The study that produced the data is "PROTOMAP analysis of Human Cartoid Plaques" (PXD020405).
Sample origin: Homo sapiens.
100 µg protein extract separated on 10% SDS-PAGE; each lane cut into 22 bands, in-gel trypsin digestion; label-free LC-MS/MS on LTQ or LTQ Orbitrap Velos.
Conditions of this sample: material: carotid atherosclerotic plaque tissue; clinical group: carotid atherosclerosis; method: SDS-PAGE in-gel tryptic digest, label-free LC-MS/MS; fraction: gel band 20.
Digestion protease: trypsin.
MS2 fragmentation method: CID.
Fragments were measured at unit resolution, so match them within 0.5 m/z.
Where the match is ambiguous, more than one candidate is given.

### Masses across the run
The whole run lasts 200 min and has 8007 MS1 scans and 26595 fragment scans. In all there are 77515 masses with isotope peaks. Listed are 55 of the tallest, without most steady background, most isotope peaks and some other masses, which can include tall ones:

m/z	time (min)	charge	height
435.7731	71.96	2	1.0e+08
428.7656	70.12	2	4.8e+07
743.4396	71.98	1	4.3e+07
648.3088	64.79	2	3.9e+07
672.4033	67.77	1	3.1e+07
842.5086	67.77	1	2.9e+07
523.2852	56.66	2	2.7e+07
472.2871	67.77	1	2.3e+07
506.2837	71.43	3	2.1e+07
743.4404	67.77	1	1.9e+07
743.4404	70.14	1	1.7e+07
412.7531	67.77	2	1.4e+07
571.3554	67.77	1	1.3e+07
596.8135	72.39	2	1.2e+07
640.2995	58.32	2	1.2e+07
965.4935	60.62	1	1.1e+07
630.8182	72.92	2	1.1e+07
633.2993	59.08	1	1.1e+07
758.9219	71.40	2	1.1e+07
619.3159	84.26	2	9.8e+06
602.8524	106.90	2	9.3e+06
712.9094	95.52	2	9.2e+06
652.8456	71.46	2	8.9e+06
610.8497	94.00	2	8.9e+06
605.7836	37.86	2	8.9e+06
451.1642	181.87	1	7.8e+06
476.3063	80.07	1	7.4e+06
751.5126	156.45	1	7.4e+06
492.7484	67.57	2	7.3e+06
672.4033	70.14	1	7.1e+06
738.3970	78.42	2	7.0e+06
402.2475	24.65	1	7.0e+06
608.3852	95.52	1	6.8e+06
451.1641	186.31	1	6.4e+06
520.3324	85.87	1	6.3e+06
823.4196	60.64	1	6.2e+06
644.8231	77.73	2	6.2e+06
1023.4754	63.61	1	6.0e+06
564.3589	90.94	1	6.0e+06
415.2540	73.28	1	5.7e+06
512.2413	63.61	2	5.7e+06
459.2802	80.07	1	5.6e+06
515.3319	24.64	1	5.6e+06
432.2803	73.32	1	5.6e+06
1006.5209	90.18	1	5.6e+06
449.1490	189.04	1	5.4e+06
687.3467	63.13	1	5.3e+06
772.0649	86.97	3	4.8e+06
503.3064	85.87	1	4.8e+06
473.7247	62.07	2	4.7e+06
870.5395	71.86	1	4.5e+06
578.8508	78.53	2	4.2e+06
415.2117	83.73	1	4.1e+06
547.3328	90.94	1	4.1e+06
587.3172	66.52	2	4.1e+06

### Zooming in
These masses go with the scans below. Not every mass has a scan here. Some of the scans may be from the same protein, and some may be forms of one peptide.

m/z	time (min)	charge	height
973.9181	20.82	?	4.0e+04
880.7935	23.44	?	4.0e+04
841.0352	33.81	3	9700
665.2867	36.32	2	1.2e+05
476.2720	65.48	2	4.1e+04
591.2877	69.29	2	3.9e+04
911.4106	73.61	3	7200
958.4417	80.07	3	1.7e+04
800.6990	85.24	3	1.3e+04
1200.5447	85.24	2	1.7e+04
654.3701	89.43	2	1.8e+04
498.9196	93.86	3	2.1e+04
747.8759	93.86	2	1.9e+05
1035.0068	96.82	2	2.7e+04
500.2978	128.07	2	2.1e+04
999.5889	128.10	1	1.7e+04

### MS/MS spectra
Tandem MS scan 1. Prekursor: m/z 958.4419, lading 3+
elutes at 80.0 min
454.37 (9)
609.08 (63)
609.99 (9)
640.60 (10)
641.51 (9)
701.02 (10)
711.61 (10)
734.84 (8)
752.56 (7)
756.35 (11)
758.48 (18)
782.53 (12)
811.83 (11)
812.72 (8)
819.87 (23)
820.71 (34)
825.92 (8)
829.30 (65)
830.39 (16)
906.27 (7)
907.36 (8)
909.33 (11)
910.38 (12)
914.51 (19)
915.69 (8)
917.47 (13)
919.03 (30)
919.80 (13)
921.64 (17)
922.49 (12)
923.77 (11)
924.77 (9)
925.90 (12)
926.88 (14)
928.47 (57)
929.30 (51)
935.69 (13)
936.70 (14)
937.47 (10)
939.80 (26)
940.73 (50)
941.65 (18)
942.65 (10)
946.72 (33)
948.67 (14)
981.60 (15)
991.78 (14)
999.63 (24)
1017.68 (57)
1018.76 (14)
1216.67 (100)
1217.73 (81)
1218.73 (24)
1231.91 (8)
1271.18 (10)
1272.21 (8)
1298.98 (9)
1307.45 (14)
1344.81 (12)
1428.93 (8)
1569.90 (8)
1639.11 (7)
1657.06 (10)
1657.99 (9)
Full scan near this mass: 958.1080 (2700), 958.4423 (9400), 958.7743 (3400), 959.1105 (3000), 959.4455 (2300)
Proposed sequence: EGTGKTDDAAAPALETQPQGDEEDIASR at M+1
Estimated probability: 0.85
Source protein: SPARC-related modular calcium-binding protein 2 (SMOC2, Q9H3U7)
Peak identities:
991.78	y9
1216.67	y11
609.08	y11²⁺
1344.81	y12
928.47	y17²⁺
946.72	b10
1017.68	b11
1298.98	b14
1657.06	b17
829.30	b17²⁺
1428.93	y13-NH3
756.35	b16-H2O²⁺
1639.11	b17-H2O
999.63	y19²⁺ or b11-H2O
1018.76	b11+i
1217.73	y11+i
1657.99	b17+i

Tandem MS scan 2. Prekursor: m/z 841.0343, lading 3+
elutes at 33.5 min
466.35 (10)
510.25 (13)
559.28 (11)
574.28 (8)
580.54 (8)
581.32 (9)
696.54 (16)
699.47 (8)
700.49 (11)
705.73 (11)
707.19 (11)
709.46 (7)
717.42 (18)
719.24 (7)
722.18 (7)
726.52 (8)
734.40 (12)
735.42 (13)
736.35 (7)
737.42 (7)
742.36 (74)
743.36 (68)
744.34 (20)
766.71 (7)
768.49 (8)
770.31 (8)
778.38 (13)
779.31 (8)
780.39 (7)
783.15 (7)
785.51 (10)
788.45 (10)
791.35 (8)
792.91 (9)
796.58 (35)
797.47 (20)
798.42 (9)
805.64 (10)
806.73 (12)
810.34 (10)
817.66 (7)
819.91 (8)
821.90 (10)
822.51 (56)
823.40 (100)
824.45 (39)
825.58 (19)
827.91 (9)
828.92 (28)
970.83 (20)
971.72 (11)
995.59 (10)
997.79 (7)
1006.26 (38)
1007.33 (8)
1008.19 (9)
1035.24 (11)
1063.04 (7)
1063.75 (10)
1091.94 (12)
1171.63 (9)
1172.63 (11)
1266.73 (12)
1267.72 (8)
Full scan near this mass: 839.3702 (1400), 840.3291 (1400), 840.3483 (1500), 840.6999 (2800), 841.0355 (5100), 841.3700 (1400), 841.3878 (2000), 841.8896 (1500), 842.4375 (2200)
Proposed sequence: IGPQHAATNATHAGNQGGQQAGGGC(cam)C(cam) at M+1
Estimated probability: 0.55
Next best: IGPQHAATN(deam)ATHAGNQGGQQAGGGC(cam)C(cam) 0.05; IGPQHAATNATHAGN(deam)QGGQQAGGGC(cam)C(cam) 0.05
Source protein: Ras-related protein Rab-2A (RAB2A, P61019), if the peptide is right
Peak identities (top candidate):
510.25	y5
581.32	y6
785.51	b16²⁺
970.83	b20²⁺
1006.26	b21²⁺
1091.94	b24²⁺
1171.63	b25²⁺ or a12

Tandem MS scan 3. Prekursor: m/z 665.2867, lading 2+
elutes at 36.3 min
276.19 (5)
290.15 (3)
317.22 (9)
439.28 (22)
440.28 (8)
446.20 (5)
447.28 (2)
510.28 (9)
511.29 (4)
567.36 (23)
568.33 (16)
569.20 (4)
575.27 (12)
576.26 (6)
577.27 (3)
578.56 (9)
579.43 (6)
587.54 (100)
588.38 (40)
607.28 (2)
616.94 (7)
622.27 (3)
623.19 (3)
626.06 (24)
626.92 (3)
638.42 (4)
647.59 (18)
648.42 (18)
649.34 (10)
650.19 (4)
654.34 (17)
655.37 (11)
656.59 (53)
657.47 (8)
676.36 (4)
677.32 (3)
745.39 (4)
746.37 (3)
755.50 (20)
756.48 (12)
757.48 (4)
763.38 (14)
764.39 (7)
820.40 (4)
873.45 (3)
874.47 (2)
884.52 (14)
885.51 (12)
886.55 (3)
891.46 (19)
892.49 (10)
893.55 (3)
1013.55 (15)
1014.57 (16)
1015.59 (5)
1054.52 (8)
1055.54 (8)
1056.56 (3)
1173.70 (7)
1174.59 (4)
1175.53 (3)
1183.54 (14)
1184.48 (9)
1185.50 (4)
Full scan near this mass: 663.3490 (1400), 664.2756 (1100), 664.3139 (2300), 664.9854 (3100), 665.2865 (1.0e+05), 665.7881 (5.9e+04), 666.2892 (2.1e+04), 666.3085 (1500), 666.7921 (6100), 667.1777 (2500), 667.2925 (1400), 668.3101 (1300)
Proposed sequence: GVC(cam)EETSGAYEK
Estimated probability: 0.99
Source protein: Protein AMBP (AMBP, P02760)
Peak identities:
276.19	y2
439.28	y3
510.28	y4
567.36	y5
654.34	y6
755.50	y7
884.52	y8
1013.55	y9
587.54	y10²⁺
317.22	b3
446.20	b4
575.27	b5
676.36	b6
763.38	b7
820.40	b8
891.46	b9
1054.52	b10
1183.54	b11
745.39	b7-H2O
873.45	b9-H2O
656.59	p-H2O²⁺
440.28	y3+i
511.29	y4+i
746.37	b7-H2O+i
756.48	y7+i
764.39	b7+i
892.49	b9+i
1184.48	b11+i

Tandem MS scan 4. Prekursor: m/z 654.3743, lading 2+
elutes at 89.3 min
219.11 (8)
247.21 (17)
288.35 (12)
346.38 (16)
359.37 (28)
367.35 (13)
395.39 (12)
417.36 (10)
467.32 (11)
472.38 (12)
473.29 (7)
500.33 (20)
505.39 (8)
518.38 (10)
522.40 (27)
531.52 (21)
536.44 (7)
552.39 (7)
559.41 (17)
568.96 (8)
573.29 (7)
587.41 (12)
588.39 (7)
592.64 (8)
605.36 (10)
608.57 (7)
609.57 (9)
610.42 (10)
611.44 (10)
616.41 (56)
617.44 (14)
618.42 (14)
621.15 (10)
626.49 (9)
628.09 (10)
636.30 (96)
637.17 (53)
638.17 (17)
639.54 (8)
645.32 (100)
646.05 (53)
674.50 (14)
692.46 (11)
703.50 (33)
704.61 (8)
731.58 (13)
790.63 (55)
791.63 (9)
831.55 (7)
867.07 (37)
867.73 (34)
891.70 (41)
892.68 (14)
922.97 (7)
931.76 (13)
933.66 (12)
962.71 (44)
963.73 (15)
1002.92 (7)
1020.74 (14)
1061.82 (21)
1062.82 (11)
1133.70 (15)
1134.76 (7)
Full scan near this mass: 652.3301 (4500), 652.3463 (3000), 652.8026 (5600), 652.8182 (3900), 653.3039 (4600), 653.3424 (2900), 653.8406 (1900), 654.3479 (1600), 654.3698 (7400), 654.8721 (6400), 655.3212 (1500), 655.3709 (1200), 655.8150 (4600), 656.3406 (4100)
Proposed sequence: VFVATSSGSIAIR
Estimated probability: 0.90
Source protein: SH3 domain-binding glutamic acid-rich protein (SH3BGR, P55822)
Peak identities:
288.35	y2
359.37	y3
472.38	y4
559.41	y5
616.41	y6
703.50	y7
790.63	y8
891.70	y9
962.71	y10
1061.82	y11
531.52	y11²⁺
247.21	b2
346.38	b3
417.36	b4
518.38	b5
692.46	b7
1020.74	b11
1133.70	b12
500.33	b5-H2O
587.41	b6-H2O
674.50	b7-H2O
731.58	b8-H2O
931.76	b10-H2O
219.11	a2
645.32	p-H2O²⁺
617.44	y6+i
704.61	y7+i
791.63	y8+i
892.68	y9+i
963.73	y10+i
1062.82	y11+i
1134.76	b12+i

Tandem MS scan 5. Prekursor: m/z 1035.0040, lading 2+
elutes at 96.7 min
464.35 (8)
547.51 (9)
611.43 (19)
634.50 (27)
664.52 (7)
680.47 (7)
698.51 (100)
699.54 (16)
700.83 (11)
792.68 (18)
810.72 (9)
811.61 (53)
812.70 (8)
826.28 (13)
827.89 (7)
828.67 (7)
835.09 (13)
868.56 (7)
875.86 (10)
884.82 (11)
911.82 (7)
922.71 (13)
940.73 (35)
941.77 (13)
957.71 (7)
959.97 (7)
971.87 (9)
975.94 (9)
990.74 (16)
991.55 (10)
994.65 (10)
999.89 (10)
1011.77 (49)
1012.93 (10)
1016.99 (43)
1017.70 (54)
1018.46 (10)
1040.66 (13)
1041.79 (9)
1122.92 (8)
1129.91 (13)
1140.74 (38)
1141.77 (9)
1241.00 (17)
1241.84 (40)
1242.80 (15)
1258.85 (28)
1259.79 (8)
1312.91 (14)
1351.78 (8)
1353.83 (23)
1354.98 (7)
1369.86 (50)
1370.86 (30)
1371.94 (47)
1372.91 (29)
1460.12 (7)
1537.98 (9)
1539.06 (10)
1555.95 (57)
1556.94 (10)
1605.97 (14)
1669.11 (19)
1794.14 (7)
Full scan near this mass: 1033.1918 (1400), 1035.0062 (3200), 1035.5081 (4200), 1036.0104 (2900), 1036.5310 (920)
Proposed sequence: STLVLGEGATEAEISM(ox)TSTR
Estimated probability: 0.99
Source protein: Protein AMBP (AMBP, P02760)
Peak identities:
464.35	y4
611.43	y5
698.51	y6
811.61	y7
940.73	y8
1011.77	y9
1140.74	y10
1241.84	y11
1312.91	y12
1369.86	y13
1555.95	y15
1669.11	y16
835.09	y16²⁺
884.82	y17²⁺
828.67	b9
1129.91	b12
1258.85	b13
1371.94	b14
1605.97	b16
1794.14	b18
680.47	y6-H2O
922.71	y8-H2O
994.65	y9-NH3
1122.92	y10-H2O
1351.78	y13-H2O
1537.98	y15-H2O
826.28	y16-H2O²⁺
875.86	y17-H2O²⁺
810.72	b9-H2O
911.82	b10-H2O
1040.66	b11-H2O
1353.83	b14-H2O
699.54	y6+i
812.70	y7+i
941.77	y8+i
1012.93	y9+i
1041.79	b11-H2O+i
1141.77	y10+i
1242.80	y11+i
1259.79	b13+i
1354.98	b14-H2O+i
1370.86	y13+i
1372.91	b14+i
1539.06	y15-H2O+i
1556.94	y15+i

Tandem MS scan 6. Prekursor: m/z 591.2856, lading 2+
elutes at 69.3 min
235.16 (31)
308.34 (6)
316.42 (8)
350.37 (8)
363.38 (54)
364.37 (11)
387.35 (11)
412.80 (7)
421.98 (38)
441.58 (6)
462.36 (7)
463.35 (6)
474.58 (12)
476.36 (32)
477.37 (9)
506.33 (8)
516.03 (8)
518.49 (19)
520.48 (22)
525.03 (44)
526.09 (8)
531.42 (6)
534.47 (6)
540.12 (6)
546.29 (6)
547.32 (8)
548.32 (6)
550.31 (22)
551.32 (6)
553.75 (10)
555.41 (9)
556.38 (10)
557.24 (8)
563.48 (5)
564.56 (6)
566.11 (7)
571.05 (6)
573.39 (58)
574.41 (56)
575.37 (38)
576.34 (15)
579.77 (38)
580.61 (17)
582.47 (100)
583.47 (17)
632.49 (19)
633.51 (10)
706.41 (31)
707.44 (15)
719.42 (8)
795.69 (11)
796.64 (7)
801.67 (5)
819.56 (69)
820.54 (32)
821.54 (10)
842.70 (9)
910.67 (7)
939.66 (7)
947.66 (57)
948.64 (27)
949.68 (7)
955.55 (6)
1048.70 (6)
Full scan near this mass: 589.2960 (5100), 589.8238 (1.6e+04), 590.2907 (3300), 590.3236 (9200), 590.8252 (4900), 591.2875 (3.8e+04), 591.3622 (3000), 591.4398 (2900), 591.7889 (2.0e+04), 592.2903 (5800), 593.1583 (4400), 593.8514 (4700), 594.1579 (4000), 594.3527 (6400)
Proposed sequence: AAEDYGVIKTD
Estimated probability: 0.99
Source protein: Transgelin (TAGLN, Q01995)
Peak identities:
235.16	y2
363.38	y3
476.36	y4
632.49	y6
795.69	y7
910.67	y8
520.48	y9²⁺
387.35	b4
550.31	b5
706.41	b7
819.56	b8
947.66	b9
474.58	b9²⁺
1048.70	b10
525.03	b10²⁺
582.47	p-H2O²⁺
364.37	y3+i
477.37	y4+i
551.32	b5+i
633.51	y6+i
707.44	b7+i
796.64	y7+i
820.54	b8+i
948.64	b9+i

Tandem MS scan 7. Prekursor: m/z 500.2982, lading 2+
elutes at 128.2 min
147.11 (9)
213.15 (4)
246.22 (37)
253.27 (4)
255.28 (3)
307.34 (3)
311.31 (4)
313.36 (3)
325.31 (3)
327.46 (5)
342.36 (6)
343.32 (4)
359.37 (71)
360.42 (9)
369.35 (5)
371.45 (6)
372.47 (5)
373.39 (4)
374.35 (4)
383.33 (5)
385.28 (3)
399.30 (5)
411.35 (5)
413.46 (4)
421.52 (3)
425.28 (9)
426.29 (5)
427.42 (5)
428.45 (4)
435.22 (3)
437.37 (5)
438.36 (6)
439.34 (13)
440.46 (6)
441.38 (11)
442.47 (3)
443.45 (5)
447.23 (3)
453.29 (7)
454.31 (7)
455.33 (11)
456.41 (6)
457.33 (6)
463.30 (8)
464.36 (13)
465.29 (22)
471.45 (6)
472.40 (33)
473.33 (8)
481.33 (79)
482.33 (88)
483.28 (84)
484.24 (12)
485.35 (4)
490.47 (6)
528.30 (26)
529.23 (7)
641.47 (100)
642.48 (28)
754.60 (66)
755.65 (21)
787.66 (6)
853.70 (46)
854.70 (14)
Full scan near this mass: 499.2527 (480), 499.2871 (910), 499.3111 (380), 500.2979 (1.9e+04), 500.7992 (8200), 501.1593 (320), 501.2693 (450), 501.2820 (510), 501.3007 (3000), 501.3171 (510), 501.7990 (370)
Proposed sequence: LVEWIIVQ
Estimated probability: 0.99
Source protein: Transgelin (TAGLN, Q01995)
Peak identities:
147.11	y1
246.22	y2
359.37	y3
472.40	y4
787.66	y6
213.15	b2
528.30	b4
641.47	b5
754.60	b6
853.70	b7
455.33	y4-NH3
360.42	y3+i
473.33	y4+i
529.23	b4+i
642.48	b5+i
755.65	b6+i
854.70	b7+i

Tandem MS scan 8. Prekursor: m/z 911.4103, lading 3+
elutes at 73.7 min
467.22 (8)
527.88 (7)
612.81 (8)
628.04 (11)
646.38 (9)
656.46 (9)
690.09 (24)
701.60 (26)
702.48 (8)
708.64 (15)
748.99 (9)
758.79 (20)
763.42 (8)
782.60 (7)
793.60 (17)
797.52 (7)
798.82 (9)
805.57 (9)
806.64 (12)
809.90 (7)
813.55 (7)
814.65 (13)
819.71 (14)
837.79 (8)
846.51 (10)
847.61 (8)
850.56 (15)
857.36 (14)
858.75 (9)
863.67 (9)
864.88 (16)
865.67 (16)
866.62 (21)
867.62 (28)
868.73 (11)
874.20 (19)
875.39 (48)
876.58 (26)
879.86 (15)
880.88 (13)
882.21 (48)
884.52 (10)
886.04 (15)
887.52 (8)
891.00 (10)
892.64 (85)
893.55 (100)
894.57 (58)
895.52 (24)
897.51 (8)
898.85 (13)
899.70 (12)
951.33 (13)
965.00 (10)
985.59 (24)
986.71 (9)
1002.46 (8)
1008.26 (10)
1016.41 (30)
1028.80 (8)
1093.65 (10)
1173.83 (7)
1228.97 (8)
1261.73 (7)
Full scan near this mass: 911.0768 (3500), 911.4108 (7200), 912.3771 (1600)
Proposed sequence: AEEGGETEAQKEGSEDVGNLPEAQEK at M+1
Estimated probability: 0.35
Next best: AEEGGETEAQKEGSEDVGN(deam)LPEAQEK 0.20
The 1 Da shift has two readings: isotope or deamidation.
Source protein: SH3 domain-binding glutamic acid-rich protein (SH3BGR, P55822), if the peptide is right
Peak identities (top candidate):
701.60	y6
814.65	y7
985.59	y9
708.64	y13²⁺
965.00	y18²⁺
782.60	y22³⁺
1002.46	b10
1016.41	b20²⁺
1228.97	b24²⁺
797.52	y7-NH3
893.55	b18-H2O²⁺
874.20	b17²⁺ or b9
986.71	y9+i

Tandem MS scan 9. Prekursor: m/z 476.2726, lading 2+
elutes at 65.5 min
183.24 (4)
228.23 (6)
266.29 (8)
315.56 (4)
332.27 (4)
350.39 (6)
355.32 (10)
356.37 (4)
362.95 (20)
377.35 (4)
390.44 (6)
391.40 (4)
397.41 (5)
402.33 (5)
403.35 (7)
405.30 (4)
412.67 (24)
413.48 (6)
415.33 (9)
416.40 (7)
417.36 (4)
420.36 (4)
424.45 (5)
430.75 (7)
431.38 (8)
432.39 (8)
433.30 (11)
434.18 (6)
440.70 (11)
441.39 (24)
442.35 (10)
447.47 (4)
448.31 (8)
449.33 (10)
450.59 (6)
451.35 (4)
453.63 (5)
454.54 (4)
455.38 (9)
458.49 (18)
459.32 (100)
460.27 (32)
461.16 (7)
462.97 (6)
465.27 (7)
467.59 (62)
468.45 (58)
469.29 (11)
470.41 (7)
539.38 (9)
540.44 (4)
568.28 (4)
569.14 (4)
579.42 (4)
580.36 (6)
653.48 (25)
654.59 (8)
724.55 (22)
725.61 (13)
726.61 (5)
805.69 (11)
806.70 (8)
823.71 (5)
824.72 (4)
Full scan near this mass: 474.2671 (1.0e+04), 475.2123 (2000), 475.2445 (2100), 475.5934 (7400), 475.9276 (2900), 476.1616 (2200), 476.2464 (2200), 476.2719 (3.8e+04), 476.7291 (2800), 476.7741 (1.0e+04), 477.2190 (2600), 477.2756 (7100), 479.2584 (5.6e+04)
Proposed sequence: (pyro)-QRGSKPAPK
Estimated probability: 0.55
Source protein: Heterochromatin protein 1-binding protein 3 (HP1BP3, Q5SSJ5), if the peptide is right
Peak identities:
315.56	y3
805.69	b8
412.67	y4 or b4
467.59	p-H2O²⁺

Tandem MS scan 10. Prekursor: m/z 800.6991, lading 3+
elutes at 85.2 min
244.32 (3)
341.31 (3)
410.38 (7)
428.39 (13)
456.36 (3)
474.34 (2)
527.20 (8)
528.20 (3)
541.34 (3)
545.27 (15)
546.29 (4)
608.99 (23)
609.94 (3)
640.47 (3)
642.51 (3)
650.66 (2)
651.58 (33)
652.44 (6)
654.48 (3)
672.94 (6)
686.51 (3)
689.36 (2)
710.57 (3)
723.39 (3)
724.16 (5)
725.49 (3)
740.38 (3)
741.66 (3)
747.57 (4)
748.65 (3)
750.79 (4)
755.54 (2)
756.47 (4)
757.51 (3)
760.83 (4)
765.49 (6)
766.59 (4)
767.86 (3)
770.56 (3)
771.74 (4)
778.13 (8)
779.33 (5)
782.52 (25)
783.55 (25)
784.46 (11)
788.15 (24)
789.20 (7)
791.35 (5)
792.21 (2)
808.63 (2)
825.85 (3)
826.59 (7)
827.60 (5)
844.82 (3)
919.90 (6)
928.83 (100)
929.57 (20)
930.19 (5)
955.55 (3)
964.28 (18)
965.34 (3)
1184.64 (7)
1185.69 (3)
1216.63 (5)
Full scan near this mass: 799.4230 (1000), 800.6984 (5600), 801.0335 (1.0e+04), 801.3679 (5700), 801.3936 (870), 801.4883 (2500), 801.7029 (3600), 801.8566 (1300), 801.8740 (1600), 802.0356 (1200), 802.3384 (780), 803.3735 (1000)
Proposed sequence: TDDAAAPALETQPQGDEEDIASR
Estimated probability: 0.90
Source protein: SPARC-related modular calcium-binding protein 2 (SMOC2, Q9H3U7)
Peak identities:
1216.63	y11
608.99	y11²⁺
672.94	y12²⁺
723.39	y13²⁺
788.15	y14²⁺
928.83	y17²⁺
964.28	y18²⁺
474.34	b5
545.27	b6
642.51	b7
826.59	b9
955.55	b10
1184.64	b12
428.39	y4-H2O
527.20	b6-H2O
782.52	b16-H2O²⁺
528.20	b6-H2O+i
546.29	b6+i
827.60	b9+i
1185.69	b12+i

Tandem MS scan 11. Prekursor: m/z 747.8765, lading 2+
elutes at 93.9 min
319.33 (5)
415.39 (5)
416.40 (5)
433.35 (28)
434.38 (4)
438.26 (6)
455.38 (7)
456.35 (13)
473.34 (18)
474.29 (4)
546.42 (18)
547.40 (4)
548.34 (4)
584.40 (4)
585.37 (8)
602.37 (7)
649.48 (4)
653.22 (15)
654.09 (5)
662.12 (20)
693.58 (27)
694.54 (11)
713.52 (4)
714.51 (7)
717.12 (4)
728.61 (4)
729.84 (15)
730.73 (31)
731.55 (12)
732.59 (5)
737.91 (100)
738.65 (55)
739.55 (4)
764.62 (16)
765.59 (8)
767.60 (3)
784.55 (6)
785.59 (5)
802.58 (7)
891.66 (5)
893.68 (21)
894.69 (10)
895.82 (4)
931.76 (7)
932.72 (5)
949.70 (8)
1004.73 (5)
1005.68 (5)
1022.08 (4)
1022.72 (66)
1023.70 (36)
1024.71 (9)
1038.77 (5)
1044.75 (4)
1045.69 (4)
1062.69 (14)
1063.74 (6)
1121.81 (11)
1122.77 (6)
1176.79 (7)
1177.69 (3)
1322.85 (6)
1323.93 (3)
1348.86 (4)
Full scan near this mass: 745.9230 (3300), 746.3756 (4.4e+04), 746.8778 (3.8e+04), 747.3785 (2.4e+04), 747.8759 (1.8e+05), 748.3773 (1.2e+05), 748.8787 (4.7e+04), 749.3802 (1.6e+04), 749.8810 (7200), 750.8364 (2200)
Proposed sequence: TASNVEEAFINTAK
Estimated probability: 0.99
Source protein: Ras-related protein Rab-2A (RAB2A, P61019)
Peak identities:
319.33	y3
433.35	y4
546.42	y5
693.58	y6
764.62	y7
893.68	y8
1022.72	y9
1121.81	y10
1322.85	y12
662.12	y12²⁺
473.34	b5
602.37	b6
802.58	b8
949.70	b9
1062.69	b10
1176.79	b11
1348.86	b13
415.39	y4-H2O
416.40	y4-NH3
1004.73	y9-H2O
1005.68	y9-NH3
653.22	y12-H2O²⁺
455.38	b5-H2O
456.35	b5-NH3
584.40	b6-H2O
585.37	b6-NH3
713.52	b7-H2O
714.51	b7-NH3
784.55	b8-H2O
1044.75	b10-H2O
738.65	p-H2O²⁺
434.38	y4+i
474.29	b5+i
547.40	y5+i
694.54	y6+i
765.59	y7+i
894.69	y8+i
1023.70	y9+i
1063.74	b10+i
1122.77	y10+i
1177.69	b11+i
1323.93	y12+i

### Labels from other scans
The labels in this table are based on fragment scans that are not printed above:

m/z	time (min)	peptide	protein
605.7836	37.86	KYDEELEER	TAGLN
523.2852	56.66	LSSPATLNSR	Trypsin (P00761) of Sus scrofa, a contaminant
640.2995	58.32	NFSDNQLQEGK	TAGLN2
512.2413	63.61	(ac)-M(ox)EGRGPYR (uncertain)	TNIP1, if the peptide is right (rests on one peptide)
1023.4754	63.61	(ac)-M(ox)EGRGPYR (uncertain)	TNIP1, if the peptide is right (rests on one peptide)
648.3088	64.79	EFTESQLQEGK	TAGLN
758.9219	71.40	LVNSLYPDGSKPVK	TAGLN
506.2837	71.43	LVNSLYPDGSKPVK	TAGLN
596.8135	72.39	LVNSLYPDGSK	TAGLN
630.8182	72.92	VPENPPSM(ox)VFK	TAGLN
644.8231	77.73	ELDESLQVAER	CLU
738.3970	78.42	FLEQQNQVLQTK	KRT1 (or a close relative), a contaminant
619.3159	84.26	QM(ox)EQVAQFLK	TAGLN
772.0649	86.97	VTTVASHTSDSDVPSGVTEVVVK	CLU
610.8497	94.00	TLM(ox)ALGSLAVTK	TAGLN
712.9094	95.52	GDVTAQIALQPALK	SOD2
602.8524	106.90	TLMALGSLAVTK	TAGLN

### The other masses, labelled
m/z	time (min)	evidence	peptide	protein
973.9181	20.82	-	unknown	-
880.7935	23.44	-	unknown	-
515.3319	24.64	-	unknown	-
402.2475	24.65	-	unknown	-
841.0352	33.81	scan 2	IGPQHAATNATHAGNQGGQQAGGGC(cam)C(cam) at M+1 (uncertain)	RAB2A, if the peptide is right
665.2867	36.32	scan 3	GVC(cam)EETSGAYEK	AMBP
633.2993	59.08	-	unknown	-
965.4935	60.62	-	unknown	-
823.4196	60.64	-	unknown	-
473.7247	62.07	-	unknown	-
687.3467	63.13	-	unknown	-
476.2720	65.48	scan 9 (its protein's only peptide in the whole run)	(pyro)-QRGSKPAPK (uncertain)	HP1BP3, if the peptide is right (rests on one peptide)
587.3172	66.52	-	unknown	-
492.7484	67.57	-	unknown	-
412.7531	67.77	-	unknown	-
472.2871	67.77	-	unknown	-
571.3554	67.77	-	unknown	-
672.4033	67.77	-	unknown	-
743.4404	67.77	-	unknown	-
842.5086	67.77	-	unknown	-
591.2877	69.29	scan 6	AAEDYGVIKTD	TAGLN
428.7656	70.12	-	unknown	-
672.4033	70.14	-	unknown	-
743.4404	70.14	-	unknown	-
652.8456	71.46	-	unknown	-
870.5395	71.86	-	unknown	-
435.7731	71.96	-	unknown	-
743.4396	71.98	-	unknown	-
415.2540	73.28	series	likely a PEG-type polymer or detergent, one of a series with steps of C2H4O	-
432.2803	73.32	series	likely a PEG-type polymer or detergent, one of a series with steps of C2H4O	-
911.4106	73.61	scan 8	AEEGGETEAQKEGSEDVGNLPEAQEK at M+1 (only a guess)	SH3BGR, if the peptide is right
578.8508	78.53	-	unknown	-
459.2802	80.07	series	likely a PEG-type polymer or detergent, one of a series with steps of C2H4O	-
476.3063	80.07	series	likely a PEG-type polymer or detergent, one of a series with steps of C2H4O	-
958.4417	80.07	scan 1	EGTGKTDDAAAPALETQPQGDEEDIASR at M+1	SMOC2
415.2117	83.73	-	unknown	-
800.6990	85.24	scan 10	TDDAAAPALETQPQGDEEDIASR	SMOC2
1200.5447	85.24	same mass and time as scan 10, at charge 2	TDDAAAPALETQPQGDEEDIASR	SMOC2
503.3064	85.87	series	likely a PEG-type polymer or detergent, one of a series with steps of C2H4O	-
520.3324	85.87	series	likely a PEG-type polymer or detergent, one of a series with steps of C2H4O	-
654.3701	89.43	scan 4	VFVATSSGSIAIR	SH3BGR
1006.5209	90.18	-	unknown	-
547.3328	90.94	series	likely a PEG-type polymer or detergent, one of a series with steps of C2H4O	-
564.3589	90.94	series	likely a PEG-type polymer or detergent, one of a series with steps of C2H4O	-
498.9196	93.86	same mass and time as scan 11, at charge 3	TASNVEEAFINTAK	RAB2A
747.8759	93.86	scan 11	TASNVEEAFINTAK	RAB2A
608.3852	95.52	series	likely a PEG-type polymer or detergent, one of a series with steps of C2H4O	-
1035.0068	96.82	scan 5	STLVLGEGATEAEISM(ox)TSTR	AMBP
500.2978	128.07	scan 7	LVEWIIVQ	TAGLN
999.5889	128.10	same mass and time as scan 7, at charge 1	LVEWIIVQ	TAGLN
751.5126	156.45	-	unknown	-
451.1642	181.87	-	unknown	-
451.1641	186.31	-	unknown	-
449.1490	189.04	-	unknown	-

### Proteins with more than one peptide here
- Scans 1 and 10: 2 peptides of SPARC-related modular calcium-binding protein 2 (SMOC2, Q9H3U7). These scans cover residues 165-192 of its 446 residues.
- Scans 3 and 5: 2 peptides of Protein AMBP (AMBP, P02760). These scans cover residues 66-85 and 89-100 of its 352 residues.
- Scans 6 and 7: 2 peptides of Transgelin (TAGLN, Q01995). These scans cover residues 30-37 and 100-110 of its 201 residues.